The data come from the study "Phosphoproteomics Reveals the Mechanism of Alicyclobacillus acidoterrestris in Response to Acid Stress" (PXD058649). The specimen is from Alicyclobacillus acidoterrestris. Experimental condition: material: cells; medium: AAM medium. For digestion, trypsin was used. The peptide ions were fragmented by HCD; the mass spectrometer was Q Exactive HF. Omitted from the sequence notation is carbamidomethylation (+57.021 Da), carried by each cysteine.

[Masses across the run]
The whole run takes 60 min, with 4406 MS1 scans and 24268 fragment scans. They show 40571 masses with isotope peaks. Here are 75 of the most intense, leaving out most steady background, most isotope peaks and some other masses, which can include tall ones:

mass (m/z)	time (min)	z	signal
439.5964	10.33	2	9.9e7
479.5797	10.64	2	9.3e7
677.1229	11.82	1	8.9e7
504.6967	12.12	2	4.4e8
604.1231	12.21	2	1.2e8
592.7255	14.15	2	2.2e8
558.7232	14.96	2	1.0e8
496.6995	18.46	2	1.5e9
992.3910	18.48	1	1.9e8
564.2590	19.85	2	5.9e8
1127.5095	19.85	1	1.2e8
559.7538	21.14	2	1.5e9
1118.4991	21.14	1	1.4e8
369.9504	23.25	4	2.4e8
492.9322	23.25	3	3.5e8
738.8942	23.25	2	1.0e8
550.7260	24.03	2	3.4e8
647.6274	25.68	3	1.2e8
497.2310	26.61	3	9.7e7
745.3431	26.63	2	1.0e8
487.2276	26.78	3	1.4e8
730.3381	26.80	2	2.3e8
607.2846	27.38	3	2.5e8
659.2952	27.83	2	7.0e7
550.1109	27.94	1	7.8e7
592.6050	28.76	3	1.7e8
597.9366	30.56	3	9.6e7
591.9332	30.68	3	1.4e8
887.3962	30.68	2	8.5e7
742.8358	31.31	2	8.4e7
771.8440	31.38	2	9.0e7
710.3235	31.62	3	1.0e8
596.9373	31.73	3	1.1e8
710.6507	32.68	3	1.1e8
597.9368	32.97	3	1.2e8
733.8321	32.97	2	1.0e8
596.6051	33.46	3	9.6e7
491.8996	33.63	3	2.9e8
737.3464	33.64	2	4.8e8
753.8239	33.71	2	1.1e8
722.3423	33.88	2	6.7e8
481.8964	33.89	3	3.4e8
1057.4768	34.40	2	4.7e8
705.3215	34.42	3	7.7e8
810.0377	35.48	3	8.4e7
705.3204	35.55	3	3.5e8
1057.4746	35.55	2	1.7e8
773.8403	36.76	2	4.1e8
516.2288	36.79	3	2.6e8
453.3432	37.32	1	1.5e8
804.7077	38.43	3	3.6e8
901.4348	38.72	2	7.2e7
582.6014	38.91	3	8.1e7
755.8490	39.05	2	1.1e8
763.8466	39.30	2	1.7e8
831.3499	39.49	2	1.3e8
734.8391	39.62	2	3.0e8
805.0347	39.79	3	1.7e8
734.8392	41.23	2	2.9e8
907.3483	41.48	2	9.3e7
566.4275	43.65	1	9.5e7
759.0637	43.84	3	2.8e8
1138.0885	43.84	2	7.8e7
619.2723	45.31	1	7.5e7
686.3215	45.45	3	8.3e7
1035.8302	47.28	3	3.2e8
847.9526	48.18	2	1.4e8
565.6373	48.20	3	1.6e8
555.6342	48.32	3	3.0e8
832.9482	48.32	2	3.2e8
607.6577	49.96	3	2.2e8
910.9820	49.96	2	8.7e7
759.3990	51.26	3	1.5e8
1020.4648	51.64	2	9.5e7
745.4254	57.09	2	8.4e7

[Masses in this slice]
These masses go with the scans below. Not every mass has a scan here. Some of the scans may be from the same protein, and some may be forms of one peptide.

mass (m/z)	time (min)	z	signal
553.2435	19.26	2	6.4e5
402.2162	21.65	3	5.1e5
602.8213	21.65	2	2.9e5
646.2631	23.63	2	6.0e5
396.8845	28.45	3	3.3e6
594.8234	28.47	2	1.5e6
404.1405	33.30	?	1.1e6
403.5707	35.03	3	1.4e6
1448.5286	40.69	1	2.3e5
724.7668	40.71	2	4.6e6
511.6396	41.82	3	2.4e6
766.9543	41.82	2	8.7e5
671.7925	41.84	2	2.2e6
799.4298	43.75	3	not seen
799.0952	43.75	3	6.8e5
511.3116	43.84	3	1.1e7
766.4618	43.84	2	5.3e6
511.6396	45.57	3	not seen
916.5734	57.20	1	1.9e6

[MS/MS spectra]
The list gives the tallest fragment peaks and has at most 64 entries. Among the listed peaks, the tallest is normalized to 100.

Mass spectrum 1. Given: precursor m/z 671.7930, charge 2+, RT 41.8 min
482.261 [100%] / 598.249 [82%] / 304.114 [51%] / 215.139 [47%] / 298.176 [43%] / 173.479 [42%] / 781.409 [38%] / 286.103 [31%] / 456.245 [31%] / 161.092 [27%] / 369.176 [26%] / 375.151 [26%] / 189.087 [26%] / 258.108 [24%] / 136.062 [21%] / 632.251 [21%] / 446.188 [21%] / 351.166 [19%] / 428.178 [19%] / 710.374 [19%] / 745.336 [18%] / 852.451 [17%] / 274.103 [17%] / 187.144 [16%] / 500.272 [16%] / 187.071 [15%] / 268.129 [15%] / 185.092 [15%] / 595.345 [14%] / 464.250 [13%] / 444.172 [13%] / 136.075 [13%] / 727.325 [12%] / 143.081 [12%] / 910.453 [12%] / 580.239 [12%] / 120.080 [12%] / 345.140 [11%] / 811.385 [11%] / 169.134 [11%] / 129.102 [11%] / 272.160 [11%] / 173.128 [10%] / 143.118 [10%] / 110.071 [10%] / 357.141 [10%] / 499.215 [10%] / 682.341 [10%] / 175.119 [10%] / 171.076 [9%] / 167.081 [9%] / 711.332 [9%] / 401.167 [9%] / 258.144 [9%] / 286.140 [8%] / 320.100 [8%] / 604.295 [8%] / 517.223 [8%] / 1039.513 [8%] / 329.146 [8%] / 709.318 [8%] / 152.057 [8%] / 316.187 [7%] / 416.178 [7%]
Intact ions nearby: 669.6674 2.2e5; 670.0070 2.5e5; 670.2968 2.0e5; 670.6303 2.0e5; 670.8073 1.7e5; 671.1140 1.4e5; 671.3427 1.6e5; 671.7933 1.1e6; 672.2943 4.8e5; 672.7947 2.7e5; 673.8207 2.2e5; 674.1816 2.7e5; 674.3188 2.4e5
Ions assigned: 598.249 -> y5, 711.332 -> y6, 189.087 -> b2, 304.114 -> b3, 375.151 -> b4, 446.188 -> b5, 517.223 -> b6, 632.251 -> b7, 745.336 -> b8, 215.139 -> y2-H3PO4, 316.187 -> y3-H3PO4, 500.272 -> y5-H3PO4, 580.239 -> y5-H2O, 171.076 -> b2-H2O, 286.103 -> b3-H2O, 357.141 -> b4-H2O, 428.178 -> b5-H2O, 499.215 -> b6-H2O, 727.325 -> b8-H2O, 161.092 -> a2, 258.108 -> internal DAA, 268.129 -> internal PST-H2O, 274.103 -> internal SDA, 286.140 -> internal PST, 298.176 -> internal LPS, 329.146 -> internal DAAA, 345.140 -> internal SDAA
Proposed peptides:
  TSDAAADLPSTT[+79.9663]L, 80%
  TSDAAADLPST[+79.9663]TL, 15%
The peaks do not settle the modification site.

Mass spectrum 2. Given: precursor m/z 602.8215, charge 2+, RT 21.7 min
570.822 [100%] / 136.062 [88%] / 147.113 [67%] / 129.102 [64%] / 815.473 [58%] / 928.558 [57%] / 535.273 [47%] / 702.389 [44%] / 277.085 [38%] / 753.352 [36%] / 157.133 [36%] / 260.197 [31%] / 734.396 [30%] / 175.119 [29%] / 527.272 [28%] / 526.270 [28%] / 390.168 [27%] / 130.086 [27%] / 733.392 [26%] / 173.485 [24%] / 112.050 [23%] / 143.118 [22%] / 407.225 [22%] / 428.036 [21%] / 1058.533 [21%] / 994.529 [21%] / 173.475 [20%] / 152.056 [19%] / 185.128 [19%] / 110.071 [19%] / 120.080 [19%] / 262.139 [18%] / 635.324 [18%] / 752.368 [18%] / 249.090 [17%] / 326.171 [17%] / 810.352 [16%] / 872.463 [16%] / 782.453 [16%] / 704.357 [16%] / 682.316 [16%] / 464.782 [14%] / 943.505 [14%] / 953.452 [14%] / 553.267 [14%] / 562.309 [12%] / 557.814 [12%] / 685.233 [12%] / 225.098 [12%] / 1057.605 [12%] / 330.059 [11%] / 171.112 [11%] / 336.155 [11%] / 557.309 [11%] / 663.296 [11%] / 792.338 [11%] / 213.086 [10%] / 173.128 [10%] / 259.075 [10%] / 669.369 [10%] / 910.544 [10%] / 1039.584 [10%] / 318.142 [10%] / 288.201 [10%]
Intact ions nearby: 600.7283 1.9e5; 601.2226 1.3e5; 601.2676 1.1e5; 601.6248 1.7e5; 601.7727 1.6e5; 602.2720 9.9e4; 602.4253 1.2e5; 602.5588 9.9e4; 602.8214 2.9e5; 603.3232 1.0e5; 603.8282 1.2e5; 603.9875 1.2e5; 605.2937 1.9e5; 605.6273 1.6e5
Ions assigned: 147.113 -> y1, 262.139 -> y2, 702.389 -> y6, 815.473 -> y7, 928.558 -> y8, 464.782 -> y8²⁺, 1057.605 -> y9, 277.085 -> b2, 390.168 -> b3, 872.463 -> b7, 943.505 -> b8, 1058.533 -> b9, 129.102 -> y1-H2O, 130.086 -> y1-NH3, 910.544 -> y8-H2O, 1039.584 -> y9-H2O, 213.086 -> b2-CH4SO, 259.075 -> b2-H2O, 326.171 -> b3-CH4SO, 994.529 -> b9-CH4SO, 249.090 -> a2, 570.822 -> precursor-CH4SO²⁺
Proposed peptides:
  M[+15.9949]ELINRVADK, 99%

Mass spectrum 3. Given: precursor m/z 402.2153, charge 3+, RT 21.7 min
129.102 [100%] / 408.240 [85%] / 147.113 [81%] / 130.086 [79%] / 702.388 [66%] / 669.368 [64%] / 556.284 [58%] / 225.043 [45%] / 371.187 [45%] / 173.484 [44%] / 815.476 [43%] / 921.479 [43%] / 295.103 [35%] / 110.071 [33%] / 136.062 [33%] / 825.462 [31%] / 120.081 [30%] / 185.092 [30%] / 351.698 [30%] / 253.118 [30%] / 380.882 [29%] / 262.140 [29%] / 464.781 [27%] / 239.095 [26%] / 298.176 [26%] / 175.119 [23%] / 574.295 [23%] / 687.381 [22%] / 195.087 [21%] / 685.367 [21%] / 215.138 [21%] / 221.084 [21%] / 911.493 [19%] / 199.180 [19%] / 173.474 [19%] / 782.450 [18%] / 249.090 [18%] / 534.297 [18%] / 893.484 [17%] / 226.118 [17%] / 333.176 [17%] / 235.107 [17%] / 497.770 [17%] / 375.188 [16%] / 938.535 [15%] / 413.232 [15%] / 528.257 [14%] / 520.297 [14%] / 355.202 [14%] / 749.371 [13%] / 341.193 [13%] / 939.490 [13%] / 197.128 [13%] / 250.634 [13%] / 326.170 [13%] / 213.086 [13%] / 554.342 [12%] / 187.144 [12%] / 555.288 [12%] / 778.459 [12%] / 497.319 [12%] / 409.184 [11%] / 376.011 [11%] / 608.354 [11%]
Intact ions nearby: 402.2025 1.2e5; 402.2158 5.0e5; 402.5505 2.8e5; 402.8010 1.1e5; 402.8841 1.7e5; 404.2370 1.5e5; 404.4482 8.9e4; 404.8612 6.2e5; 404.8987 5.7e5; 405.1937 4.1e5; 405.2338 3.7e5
Same neutral mass as scan 2, in a different charge state and at about the same time. The peaks in common include scan 2's y1, y2, y6, y7 and y8²⁺.
Ions assigned: 147.113 -> y1, 262.140 -> y2, 333.176 -> y3, 702.388 -> y6, 351.698 -> y6²⁺, 815.476 -> y7, 408.240 -> y7²⁺, 464.781 -> y8²⁺, 129.102 -> y1-H2O, 130.086 -> y1-NH3, 685.367 -> y6-NH3, 520.297 -> y9-H2O²⁺, 213.086 -> b2-CH4SO, 326.170 -> b3-CH4SO, 249.090 -> a2, 380.882 -> precursor-CH4SO³⁺, 497.319 -> internal LINR
Proposed peptides:
  M[+15.9949]ELINRVADK, 99%

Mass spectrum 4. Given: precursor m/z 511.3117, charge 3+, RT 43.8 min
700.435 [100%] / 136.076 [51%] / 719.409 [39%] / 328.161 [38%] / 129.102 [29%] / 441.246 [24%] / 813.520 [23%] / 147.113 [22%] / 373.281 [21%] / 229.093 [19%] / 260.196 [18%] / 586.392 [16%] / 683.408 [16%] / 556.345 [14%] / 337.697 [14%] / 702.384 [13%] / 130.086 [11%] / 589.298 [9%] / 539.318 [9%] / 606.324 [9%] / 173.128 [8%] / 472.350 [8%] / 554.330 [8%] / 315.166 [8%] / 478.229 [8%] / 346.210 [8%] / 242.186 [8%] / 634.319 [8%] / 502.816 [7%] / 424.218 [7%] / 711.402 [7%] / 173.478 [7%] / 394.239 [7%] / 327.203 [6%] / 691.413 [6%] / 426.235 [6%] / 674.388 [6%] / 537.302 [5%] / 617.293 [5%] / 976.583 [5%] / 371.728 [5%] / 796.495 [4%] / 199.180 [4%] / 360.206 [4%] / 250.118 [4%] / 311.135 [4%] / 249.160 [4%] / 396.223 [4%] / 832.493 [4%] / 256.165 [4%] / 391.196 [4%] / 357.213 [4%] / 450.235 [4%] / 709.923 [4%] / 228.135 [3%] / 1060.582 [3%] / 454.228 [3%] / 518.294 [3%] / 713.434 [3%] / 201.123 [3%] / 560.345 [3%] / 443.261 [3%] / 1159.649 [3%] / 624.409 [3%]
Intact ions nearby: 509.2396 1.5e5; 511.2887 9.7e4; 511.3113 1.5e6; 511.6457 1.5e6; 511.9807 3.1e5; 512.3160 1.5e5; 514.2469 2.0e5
Ions assigned: 147.113 -> y1, 260.196 -> y2, 373.281 -> y3, 472.350 -> y4, 586.392 -> y5, 700.435 -> y6, 813.520 -> y7, 976.583 -> y8, 709.923 -> y12²⁺, 242.186 -> b2, 556.345 -> b5, 719.409 -> b6, 360.206 -> b6²⁺, 832.493 -> b7, 1060.582 -> b9, 1159.649 -> b10, 129.102 -> y1-H2O, 130.086 -> y1-NH3, 683.408 -> y6-NH3, 796.495 -> y7-NH3, 537.302 -> y9-NH3²⁺, 539.318 -> b5-NH3, 702.384 -> b6-NH3, 691.413 -> a6, 173.128 -> internal SL-CO, 201.123 -> internal SL, 228.135 -> internal LN, 229.093 -> internal NN, 315.166 -> internal SLN, 327.203 -> internal NVL, 328.161 -> internal NNV, 391.196 -> internal LNY, 441.246 -> internal LNNV, 443.261 -> internal KSLN, 478.229 -> internal SLNY, 136.076 -> imm. Y
Proposed peptides:
  IKSLNYLNNVLIK, 98%

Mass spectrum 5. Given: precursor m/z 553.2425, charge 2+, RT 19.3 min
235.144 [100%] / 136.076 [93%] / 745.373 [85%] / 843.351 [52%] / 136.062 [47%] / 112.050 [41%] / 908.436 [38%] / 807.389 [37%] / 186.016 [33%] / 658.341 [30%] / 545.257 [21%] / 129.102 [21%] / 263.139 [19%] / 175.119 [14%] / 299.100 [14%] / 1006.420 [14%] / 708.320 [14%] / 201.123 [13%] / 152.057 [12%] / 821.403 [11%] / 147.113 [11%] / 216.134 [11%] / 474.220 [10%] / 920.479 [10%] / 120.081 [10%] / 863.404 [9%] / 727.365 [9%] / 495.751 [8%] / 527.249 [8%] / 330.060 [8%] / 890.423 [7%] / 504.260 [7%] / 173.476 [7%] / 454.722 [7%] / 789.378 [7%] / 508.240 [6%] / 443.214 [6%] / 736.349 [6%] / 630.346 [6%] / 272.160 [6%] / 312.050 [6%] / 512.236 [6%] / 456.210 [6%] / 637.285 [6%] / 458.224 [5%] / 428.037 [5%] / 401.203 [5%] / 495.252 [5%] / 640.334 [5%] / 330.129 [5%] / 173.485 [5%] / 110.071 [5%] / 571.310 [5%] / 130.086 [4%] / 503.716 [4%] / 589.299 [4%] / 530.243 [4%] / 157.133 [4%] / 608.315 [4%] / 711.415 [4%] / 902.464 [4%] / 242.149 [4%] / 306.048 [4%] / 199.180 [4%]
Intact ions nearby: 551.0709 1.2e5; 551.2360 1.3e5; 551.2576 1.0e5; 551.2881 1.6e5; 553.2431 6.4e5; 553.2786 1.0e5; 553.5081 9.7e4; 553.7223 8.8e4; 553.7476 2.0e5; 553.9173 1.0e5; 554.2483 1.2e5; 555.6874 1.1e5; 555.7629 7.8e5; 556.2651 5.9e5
Ions assigned: 186.016 -> y1, 299.100 -> y2, 843.351 -> y7, 1006.420 -> y8, 503.716 -> y8²⁺, 263.139 -> b2, 736.349 -> b6, 807.389 -> b7, 920.479 -> b8, 201.123 -> y2-H3PO4, 272.160 -> y3-H3PO4, 401.203 -> y4-H3PO4, 530.243 -> y5-H3PO4, 658.341 -> y6-H3PO4, 745.373 -> y7-H3PO4, 908.436 -> y8-H3PO4, 454.722 -> y8-H3PO4²⁺, 589.299 -> b5-H2O, 789.378 -> b7-H2O, 902.464 -> b8-H2O, 235.144 -> a2, 504.260 -> precursor-H3PO4²⁺, 216.134 -> internal SK, 330.129 -> internal EEA, 443.214 -> internal EEAI, 458.224 -> internal KEEA, 474.220 -> internal SKEE, 508.240 -> internal YSKE, 136.076 -> imm. Y
Proposed peptides:
  VYSKEEAIS[+79.9663], 99%

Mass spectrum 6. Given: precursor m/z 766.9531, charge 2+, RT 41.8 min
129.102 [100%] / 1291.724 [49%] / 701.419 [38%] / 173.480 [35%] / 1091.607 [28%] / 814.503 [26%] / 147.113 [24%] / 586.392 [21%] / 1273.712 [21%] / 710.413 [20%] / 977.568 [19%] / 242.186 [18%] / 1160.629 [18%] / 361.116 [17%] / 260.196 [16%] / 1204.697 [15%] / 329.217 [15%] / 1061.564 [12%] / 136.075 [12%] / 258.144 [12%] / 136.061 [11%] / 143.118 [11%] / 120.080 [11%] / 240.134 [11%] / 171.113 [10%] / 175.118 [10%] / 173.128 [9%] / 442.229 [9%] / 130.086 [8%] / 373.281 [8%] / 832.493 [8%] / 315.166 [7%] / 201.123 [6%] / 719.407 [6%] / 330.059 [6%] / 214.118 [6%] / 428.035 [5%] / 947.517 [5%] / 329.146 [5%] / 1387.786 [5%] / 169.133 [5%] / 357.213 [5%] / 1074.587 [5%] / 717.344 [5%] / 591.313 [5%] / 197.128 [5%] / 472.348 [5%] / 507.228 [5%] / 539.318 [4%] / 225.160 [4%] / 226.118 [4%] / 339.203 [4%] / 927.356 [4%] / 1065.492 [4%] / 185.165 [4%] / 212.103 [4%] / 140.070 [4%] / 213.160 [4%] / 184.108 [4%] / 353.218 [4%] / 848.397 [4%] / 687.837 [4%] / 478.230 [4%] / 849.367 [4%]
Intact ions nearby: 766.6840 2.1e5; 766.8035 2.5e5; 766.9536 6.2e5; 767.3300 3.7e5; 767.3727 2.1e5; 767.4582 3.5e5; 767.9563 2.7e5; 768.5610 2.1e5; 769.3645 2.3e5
Relative to scan 4, this peptide measures about 0.98 Da heavier. Shared peaks include that scan's b2, b6, b7, y1, y2, y3, y4 and y5. Shifted by that mass: that scan's b9 to 1061.564, b10 to 1160.629, y6 to 701.419, y7 to 814.503, y8 to 977.568.
Ions assigned: 147.113 -> y1, 260.196 -> y2, 373.281 -> y3, 472.348 -> y4, 586.392 -> y5, 701.419 -> y6, 814.503 -> y7, 977.568 -> y8, 1091.607 -> y9, 1204.697 -> y10, 1291.724 -> y11, 710.413 -> y12²⁺, 242.186 -> b2, 329.217 -> b3, 719.407 -> b6, 832.493 -> b7, 947.517 -> b8, 1061.564 -> b9, 1160.629 -> b10, 1273.712 -> b11, 129.102 -> y1-H2O, 130.086 -> y1-NH3, 1074.587 -> y9-NH3, 225.160 -> b2-NH3, 539.318 -> b5-NH3, 173.128 -> internal SL-CO, 185.165 -> internal VL-CO, 201.123 -> internal SL, 213.160 -> internal VL, 214.118 -> internal NV, 315.166 -> internal SLN, 329.146 -> internal N[+0.9840]NV, 442.229 -> internal LN[+0.9840]NV, 478.230 -> internal SLNY, 136.075 -> imm. Y
Proposed peptides:
  IKSLNYLN[+0.9840]NVLIK, 99%

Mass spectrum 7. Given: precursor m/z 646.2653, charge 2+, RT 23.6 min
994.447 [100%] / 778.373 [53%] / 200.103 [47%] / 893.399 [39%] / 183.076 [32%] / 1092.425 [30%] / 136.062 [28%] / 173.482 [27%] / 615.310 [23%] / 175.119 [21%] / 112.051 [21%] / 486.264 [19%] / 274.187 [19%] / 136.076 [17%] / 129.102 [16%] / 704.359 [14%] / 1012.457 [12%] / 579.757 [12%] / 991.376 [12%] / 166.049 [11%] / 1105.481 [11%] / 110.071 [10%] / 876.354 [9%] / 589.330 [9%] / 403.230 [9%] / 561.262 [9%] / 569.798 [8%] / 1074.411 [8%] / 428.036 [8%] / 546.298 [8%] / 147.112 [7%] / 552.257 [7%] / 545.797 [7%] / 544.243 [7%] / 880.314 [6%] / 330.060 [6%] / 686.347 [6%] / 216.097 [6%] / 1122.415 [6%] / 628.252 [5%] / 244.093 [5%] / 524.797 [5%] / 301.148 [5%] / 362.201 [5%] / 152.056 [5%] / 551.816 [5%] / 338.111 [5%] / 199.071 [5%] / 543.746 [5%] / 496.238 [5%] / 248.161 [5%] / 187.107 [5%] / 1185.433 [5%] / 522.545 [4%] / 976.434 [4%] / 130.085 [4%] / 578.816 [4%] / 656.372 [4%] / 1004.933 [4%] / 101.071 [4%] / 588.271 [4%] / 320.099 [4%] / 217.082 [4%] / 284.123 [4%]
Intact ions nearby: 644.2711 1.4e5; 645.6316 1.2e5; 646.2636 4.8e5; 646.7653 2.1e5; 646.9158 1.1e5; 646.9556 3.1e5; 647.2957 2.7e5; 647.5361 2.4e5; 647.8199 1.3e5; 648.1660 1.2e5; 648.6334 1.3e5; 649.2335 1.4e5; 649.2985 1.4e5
Ions assigned: 175.119 -> y1, 274.187 -> y2, 403.230 -> y3, 876.354 -> y6, 991.376 -> y7, 1092.425 -> y8, 200.103 -> b2, 301.148 -> b3, 486.264 -> y4-H3PO4, 615.310 -> y5-H3PO4, 778.373 -> y6-H3PO4, 893.399 -> y7-H3PO4, 994.447 -> y8-H3PO4, 1074.411 -> y8-H2O, 183.076 -> b2-NH3, 284.123 -> b3-NH3, 199.071 -> internal TD-H2O, 217.082 -> internal TD, 101.071 -> imm. Q, 136.076 -> imm. Y
Proposed peptides:
  AQTDYET[+79.9663]EVR, 99%

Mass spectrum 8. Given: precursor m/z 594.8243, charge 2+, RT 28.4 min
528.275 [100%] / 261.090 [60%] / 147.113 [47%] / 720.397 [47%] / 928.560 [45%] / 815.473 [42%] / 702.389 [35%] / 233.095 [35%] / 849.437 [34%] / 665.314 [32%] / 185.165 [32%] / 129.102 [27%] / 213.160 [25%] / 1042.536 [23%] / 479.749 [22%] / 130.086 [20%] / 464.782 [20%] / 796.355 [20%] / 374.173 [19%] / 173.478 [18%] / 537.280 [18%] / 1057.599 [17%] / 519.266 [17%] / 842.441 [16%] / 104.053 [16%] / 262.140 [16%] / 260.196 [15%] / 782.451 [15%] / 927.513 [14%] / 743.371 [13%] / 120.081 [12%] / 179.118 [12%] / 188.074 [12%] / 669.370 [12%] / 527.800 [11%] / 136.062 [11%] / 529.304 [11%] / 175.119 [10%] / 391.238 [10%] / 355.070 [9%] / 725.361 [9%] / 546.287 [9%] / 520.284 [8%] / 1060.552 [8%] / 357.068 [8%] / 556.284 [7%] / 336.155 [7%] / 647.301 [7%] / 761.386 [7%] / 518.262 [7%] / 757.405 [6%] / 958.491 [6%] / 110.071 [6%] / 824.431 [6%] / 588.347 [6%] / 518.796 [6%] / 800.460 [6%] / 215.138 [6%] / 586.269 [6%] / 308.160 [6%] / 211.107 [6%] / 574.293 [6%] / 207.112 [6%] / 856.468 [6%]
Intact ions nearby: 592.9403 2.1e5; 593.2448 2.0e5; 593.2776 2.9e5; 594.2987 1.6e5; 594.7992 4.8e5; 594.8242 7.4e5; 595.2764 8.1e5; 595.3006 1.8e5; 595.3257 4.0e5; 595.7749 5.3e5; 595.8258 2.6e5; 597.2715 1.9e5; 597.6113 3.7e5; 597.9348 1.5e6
Relative to scan 3, the neutral mass is about 15.99 Da lighter. The peaks in common include scan 3's y1, y2, y6, y7 and y8²⁺.
Ions assigned: 147.113 -> y1, 262.140 -> y2, 588.347 -> y5, 702.389 -> y6, 815.473 -> y7, 928.560 -> y8, 464.782 -> y8²⁺, 1057.599 -> y9, 529.304 -> y9²⁺, 261.090 -> b2, 374.173 -> b3, 757.405 -> b6, 856.468 -> b7, 927.513 -> b8, 1042.536 -> b9, 129.102 -> y1-H2O, 130.086 -> y1-NH3, 233.095 -> a2, 104.053 -> imm. M
Proposed peptides:
  MELINRVADK, 99%

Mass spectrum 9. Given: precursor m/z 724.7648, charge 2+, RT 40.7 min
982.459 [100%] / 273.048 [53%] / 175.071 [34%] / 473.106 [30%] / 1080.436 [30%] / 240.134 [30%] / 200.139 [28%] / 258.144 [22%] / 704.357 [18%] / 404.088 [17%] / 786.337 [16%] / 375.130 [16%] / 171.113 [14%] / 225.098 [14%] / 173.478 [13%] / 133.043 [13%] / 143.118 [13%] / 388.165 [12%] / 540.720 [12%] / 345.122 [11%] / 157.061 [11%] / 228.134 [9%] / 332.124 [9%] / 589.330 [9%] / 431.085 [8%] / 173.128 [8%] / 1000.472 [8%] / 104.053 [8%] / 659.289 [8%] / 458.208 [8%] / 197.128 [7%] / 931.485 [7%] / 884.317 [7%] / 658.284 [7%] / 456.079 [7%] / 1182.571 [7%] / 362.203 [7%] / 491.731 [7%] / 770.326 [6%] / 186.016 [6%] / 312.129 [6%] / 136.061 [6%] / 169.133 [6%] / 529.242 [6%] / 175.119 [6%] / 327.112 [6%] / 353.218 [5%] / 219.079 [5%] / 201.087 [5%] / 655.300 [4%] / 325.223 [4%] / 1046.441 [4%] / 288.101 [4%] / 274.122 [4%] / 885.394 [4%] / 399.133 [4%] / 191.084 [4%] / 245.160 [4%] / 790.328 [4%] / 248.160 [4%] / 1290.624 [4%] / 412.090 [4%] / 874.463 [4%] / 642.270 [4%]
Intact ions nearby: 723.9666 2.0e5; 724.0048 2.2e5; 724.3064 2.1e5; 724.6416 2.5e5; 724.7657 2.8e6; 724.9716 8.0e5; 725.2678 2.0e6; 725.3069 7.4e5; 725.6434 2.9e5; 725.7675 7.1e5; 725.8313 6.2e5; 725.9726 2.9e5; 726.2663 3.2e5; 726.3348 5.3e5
Ions assigned: 186.016 -> y1, 273.048 -> y2, 404.088 -> y3, 228.134 -> b2, 388.165 -> b3, 175.071 -> y2-H3PO4, 200.139 -> a2, 327.112 -> internal CPS-H2O, 332.124 -> internal AEM, 345.122 -> internal CPS, 458.208 -> internal ICPS, 529.242 -> internal PSCIA, 658.284 -> internal PSCIAE, 104.053 -> imm. M, 133.043 -> imm. C(cam)
Proposed peptides:
  NICPSCIAEMSS[+79.9663], 85%

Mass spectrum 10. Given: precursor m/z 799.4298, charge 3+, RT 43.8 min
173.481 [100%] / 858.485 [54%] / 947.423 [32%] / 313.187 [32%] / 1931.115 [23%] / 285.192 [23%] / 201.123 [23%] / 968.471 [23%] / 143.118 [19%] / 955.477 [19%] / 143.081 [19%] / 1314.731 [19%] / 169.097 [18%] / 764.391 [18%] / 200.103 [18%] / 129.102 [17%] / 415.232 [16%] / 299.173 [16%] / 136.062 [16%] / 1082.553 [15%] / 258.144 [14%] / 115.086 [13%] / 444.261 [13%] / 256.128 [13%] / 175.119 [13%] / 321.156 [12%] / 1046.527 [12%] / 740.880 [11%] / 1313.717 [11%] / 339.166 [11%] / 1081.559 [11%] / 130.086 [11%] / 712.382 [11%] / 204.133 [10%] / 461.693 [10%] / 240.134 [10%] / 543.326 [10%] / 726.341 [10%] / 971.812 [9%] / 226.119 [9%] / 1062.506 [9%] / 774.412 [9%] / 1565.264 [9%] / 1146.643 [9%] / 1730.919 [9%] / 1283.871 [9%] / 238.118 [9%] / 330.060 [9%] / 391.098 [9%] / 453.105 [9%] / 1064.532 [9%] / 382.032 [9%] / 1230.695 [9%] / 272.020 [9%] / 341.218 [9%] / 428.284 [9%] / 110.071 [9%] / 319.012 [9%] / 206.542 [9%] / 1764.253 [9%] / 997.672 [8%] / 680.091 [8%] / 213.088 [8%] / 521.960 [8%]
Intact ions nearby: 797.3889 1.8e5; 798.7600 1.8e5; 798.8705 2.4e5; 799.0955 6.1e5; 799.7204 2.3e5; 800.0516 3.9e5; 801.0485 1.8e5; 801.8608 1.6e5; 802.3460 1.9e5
Ions assigned: 415.232 -> y4, 543.326 -> y5, 858.485 -> y8, 1313.717 -> y13, 726.341 -> b7, 968.471 -> b9, 1081.559 -> b10, 129.102 -> y1-H2O, 130.086 -> y1-NH3, 1064.532 -> b10-NH3, 1314.731 -> y13+i
Proposed peptides:
  NPQTGEVIEIPASTVPAFKPGNK picked at isotope +2, 90%

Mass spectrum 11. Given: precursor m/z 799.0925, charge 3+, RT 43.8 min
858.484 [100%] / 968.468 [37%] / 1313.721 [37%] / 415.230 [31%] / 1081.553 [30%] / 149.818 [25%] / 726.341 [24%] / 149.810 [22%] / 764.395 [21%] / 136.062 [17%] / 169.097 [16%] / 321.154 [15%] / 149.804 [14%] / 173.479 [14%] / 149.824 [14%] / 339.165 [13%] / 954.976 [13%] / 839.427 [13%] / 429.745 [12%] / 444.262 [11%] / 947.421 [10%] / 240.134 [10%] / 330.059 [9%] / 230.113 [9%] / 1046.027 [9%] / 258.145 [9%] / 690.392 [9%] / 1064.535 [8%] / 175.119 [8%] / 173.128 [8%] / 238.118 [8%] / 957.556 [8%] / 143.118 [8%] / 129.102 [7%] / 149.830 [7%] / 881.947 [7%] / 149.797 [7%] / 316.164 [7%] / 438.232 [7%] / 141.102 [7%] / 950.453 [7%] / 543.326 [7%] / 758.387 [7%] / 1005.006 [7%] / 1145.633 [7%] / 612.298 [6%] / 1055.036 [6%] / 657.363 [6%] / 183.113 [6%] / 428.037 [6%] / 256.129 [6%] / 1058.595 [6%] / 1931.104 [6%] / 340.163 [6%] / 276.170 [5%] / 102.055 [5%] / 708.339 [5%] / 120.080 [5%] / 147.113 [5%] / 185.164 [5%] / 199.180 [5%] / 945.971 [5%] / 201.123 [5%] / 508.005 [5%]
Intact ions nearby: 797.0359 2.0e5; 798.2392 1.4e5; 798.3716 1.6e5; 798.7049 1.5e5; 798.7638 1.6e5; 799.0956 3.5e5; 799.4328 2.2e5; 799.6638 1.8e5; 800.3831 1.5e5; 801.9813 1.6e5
Ions assigned: 147.113 -> y1, 415.230 -> y4, 543.326 -> y5, 690.392 -> y6, 858.484 -> y8, 429.745 -> y8²⁺, 957.556 -> y9, 1058.595 -> y10, 1145.633 -> y11, 1313.721 -> y13, 657.363 -> y13²⁺, 340.163 -> b3, 726.341 -> b7, 839.427 -> b8, 968.468 -> b9, 1081.553 -> b10, 129.102 -> y1-H2O, 950.453 -> b9-H2O, 1064.535 -> b10-NH3, 141.102 -> internal PA-CO, 169.097 -> internal PA, 173.128 -> internal TV-CO, 183.113 -> internal TV-H2O, 201.123 -> internal TV, 230.113 -> internal QT, 238.118 -> internal PAS-H2O, 256.129 -> internal PAS, 276.170 -> internal FK, 316.164 -> internal PAF, 444.262 -> internal PAFK, 612.298 -> internal PQTGEV, 102.055 -> imm. E, 120.080 -> imm. F
Proposed peptides:
  NPQTGEVIEIPASTVPAFKPGNK picked at isotope +1, 98%

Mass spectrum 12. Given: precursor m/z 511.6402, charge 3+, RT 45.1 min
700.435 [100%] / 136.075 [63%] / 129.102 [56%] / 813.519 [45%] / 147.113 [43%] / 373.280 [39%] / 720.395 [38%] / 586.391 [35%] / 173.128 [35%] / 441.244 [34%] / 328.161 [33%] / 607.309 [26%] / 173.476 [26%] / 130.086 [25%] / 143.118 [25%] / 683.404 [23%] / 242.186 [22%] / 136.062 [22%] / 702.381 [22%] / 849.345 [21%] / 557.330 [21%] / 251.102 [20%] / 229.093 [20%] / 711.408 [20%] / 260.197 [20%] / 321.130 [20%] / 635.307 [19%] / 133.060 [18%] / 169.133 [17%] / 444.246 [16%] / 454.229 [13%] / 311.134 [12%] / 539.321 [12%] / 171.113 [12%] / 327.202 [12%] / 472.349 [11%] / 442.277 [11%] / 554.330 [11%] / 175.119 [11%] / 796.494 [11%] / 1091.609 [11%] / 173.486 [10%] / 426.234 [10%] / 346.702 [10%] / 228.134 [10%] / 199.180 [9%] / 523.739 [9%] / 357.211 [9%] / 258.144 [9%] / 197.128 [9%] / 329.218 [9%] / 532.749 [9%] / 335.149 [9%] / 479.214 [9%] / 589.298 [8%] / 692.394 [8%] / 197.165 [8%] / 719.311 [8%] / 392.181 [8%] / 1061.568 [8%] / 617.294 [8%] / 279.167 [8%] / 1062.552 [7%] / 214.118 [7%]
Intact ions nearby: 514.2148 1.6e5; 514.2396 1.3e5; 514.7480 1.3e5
Same neutral mass as scan 6, at another charge, but 3 min later. A modification may sit on another residue here, which would move the fragments between the two sites. Shared peaks include scan 6's b3, b9, y1, y2, y3, y4, y5 and y9.
Ions assigned: 147.113 -> y1, 260.197 -> y2, 373.280 -> y3, 472.349 -> y4, 586.391 -> y5, 700.435 -> y6, 813.519 -> y7, 1091.609 -> y9, 242.186 -> b2, 329.218 -> b3, 557.330 -> b5, 279.167 -> b5²⁺, 720.395 -> b6, 1061.568 -> b9, 129.102 -> y1-H2O, 130.086 -> y1-NH3, 683.404 -> y6-NH3, 796.494 -> y7-NH3, 539.321 -> b5-H2O, 702.381 -> b6-H2O, 692.394 -> a6, 214.118 -> internal NV, 228.134 -> internal LN, 229.093 -> internal NN, 327.202 -> internal NVL, 328.161 -> internal NNV, 392.181 -> internal LN[+0.9840]Y, 441.244 -> internal LNNV, 444.246 -> internal KSLN[+0.9840], 479.214 -> internal SLN[+0.9840]Y, 136.075 -> imm. Y
Proposed peptides:
  IKSLN[+0.9840]YLNNVLIK, 99%

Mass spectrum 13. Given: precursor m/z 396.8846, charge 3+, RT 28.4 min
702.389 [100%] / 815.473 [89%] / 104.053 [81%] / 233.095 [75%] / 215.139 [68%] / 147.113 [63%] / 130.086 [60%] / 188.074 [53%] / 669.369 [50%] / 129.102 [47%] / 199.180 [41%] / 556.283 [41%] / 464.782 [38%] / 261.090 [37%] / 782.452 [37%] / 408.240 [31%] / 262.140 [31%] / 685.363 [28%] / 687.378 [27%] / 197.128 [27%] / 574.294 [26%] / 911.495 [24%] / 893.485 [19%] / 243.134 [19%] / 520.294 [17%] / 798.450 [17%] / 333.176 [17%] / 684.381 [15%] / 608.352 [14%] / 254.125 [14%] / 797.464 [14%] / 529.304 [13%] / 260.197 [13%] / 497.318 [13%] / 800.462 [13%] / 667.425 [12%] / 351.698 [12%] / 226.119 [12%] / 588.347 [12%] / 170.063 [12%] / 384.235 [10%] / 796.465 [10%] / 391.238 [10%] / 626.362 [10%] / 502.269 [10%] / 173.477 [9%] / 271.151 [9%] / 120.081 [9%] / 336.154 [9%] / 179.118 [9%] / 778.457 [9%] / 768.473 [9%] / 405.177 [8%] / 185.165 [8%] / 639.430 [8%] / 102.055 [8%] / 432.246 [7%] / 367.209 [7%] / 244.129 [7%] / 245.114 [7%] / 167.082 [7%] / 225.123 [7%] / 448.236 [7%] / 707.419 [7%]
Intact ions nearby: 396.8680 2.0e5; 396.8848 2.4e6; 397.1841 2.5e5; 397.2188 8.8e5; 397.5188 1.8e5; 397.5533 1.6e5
Same neutral mass as scan 8, in a different charge state and at about the same time. Recurring here: that scan's b2, y1, y2, y5, y6, y7, y8²⁺ and y9²⁺.
Ions assigned: 147.113 -> y1, 262.140 -> y2, 333.176 -> y3, 432.246 -> y4, 588.347 -> y5, 702.389 -> y6, 351.698 -> y6²⁺, 815.473 -> y7, 408.240 -> y7²⁺, 464.782 -> y8²⁺, 529.304 -> y9²⁺, 261.090 -> b2, 129.102 -> y1-H2O, 130.086 -> y1-NH3, 244.129 -> y2-H2O, 245.114 -> y2-NH3, 684.381 -> y6-H2O, 685.363 -> y6-NH3, 797.464 -> y7-H2O, 798.450 -> y7-NH3, 520.294 -> y9-H2O²⁺, 233.095 -> a2, 215.139 -> internal EL-CO, 225.123 -> internal EL-H2O, 243.134 -> internal EL, 271.151 -> internal NR, 384.235 -> internal INR, 497.318 -> internal LINR, 102.055 -> imm. E, 104.053 -> imm. M
Proposed peptides:
  MELINRVADK, 99%

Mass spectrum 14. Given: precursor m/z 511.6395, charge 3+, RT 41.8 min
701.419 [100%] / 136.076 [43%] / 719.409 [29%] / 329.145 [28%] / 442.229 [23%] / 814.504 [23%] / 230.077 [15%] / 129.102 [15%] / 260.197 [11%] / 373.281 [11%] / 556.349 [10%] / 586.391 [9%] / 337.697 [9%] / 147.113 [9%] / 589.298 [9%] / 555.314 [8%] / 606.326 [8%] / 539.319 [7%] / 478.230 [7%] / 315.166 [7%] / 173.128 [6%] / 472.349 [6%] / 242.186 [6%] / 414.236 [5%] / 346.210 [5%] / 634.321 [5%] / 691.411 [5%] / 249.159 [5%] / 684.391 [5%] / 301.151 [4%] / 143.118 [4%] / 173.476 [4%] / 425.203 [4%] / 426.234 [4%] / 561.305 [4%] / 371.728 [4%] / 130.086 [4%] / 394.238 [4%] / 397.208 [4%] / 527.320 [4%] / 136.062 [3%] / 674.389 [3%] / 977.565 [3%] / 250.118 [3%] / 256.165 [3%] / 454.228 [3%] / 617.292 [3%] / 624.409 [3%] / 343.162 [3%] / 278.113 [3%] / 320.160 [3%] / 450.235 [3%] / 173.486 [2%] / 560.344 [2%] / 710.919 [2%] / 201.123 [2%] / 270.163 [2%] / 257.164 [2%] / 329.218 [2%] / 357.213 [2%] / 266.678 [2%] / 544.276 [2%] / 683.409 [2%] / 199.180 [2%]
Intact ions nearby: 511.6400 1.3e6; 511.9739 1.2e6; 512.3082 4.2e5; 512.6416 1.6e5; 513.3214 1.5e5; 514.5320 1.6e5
The same precursor as scan 12, but 3 min earlier. A modification may sit on another residue here, which would move the fragments between the two sites. Recurring here: scan 12's b2, b3, y1, y2, y3, y4 and y5.
Ions assigned: 147.113 -> y1, 260.197 -> y2, 373.281 -> y3, 472.349 -> y4, 586.391 -> y5, 701.419 -> y6, 814.504 -> y7, 977.565 -> y8, 242.186 -> b2, 329.218 -> b3, 556.349 -> b5, 719.409 -> b6, 129.102 -> y1-H2O, 130.086 -> y1-NH3, 684.391 -> y6-NH3, 539.319 -> b5-NH3, 270.163 -> b5-NH3²⁺, 691.411 -> a6, 173.128 -> internal SL-CO, 201.123 -> internal SL, 230.077 -> internal N[+0.9840]N, 250.118 -> internal NY-CO, 278.113 -> internal NY, 315.166 -> internal SLN, 329.145 -> internal N[+0.9840]NV, 343.162 -> internal LN[+0.9840]N, 442.229 -> internal LN[+0.9840]NV, 478.230 -> internal SLNY, 136.076 -> imm. Y
Proposed peptides:
  IKSLNYLN[+0.9840]NVLIK, 95%

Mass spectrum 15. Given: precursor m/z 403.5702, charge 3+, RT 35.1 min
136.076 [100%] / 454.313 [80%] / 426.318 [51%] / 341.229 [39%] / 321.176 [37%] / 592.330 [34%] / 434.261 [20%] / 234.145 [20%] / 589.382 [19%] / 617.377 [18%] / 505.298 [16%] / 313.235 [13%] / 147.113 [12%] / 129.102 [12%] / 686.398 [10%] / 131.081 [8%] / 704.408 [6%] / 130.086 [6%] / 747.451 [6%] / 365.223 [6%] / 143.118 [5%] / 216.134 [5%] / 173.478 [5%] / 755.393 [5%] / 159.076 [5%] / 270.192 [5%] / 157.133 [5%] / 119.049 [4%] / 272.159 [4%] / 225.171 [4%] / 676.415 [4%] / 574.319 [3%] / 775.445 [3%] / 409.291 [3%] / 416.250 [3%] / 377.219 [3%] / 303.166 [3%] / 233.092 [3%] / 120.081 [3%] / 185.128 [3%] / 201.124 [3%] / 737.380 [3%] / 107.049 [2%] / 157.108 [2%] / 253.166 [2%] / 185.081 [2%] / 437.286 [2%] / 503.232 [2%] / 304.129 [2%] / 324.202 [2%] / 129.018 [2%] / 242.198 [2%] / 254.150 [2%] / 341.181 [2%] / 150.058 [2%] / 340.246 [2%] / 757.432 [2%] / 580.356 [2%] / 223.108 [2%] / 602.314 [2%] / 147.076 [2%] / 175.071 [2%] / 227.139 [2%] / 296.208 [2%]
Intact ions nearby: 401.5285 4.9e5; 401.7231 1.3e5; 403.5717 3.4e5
Ions assigned: 147.113 -> y1, 234.145 -> y2, 321.176 -> y3, 434.261 -> y4, 505.298 -> y5, 592.330 -> y6, 755.393 -> y7, 270.192 -> b2, 341.229 -> b3, 454.313 -> b4, 617.377 -> b5, 704.408 -> b6, 775.445 -> b7, 129.102 -> y1-H2O, 130.086 -> y1-NH3, 216.134 -> y2-H2O, 303.166 -> y3-H2O, 416.250 -> y4-H2O, 574.319 -> y6-H2O, 737.380 -> y7-H2O, 253.166 -> b2-NH3, 324.202 -> b3-NH3, 437.286 -> b4-NH3, 686.398 -> b6-H2O, 757.432 -> b7-H2O, 242.198 -> a2, 313.235 -> a3, 426.318 -> a4, 589.382 -> a5, 676.415 -> a6, 747.451 -> a7, 131.081 -> internal SA-CO, 147.076 -> internal SS-CO, 157.133 -> internal LA-CO, 159.076 -> internal SA, 175.071 -> internal SS, 185.128 -> internal LA, 201.124 -> internal LS, 254.150 -> internal SAL-H2O, 272.159 -> internal SAL, 136.076 -> imm. Y
Proposed peptides:
  RLALYSALSSK, 99%

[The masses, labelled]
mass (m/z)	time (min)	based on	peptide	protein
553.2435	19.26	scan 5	VYSKEEAIS[+79.9663]	ilvE
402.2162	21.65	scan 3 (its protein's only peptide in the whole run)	M[+15.9949]ELINRVADK	HU family DNA-binding protein (A0A9E6ZJ73) (rests on one peptide)
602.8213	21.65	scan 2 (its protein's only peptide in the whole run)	M[+15.9949]ELINRVADK	HU family DNA-binding protein (A0A9E6ZJ73) (rests on one peptide)
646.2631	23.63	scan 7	AQTDYET[+79.9663]EVR	APC family permease (A0A9E6ZJE8)
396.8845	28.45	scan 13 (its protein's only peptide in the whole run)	MELINRVADK	HU family DNA-binding protein (A0A9E6ZJ73) (rests on one peptide)
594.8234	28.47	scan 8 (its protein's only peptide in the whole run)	MELINRVADK	HU family DNA-binding protein (A0A9E6ZJ73) (rests on one peptide)
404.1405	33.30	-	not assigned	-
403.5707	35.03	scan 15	RLALYSALSSK	rplD
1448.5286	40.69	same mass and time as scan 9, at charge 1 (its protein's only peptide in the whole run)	NICPSCIAEMSS[+79.9663]	AbrB/MazE/SpoVT family DNA-binding domain-containing protein (T0CAR1) (rests on one peptide)
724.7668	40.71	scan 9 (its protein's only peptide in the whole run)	NICPSCIAEMSS[+79.9663]	AbrB/MazE/SpoVT family DNA-binding domain-containing protein (T0CAR1) (rests on one peptide)
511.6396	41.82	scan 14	IKSLNYLN[+0.9840]NVLIK	ilvE
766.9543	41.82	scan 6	IKSLNYLN[+0.9840]NVLIK	ilvE
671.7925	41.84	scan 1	TSDAAADLPSTT[+79.9663]L (site uncertain)	APC family permease (A0A9E6ZJE8)
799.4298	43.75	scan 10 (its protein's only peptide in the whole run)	NPQTGEVIEIPASTVPAFKPGNK picked at isotope +2	HU family DNA-binding protein (A0A9E6ZJ73) (rests on one peptide)
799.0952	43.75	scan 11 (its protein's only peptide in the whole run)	NPQTGEVIEIPASTVPAFKPGNK picked at isotope +1	HU family DNA-binding protein (A0A9E6ZJ73) (rests on one peptide)
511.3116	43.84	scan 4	IKSLNYLNNVLIK	ilvE
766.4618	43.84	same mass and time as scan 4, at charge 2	IKSLNYLNNVLIK	ilvE
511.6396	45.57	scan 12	IKSLN[+0.9840]YLNNVLIK	ilvE
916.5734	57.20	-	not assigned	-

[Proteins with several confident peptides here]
- Scans 1 and 7: 2 peptides of APC family permease (K1I37_10900, A0A9E6ZJE8). These scans cover residues 507-516 and 525-537 of its 537 residues.
- Scans 2, 3, 8, 10, 11 and 13: 2 peptides of HU family DNA-binding protein (K1I37_01380, A0A9E6ZJ73). These scans cover residues 29-38 and 87-109 of its 115 residues.
- Scans 4, 5, 6, 12 and 14: 2 peptides of Branched-chain-amino-acid aminotransferase (ilvE, T0BM59). These scans cover residues 150-162 and 290-298 of its 298 residues.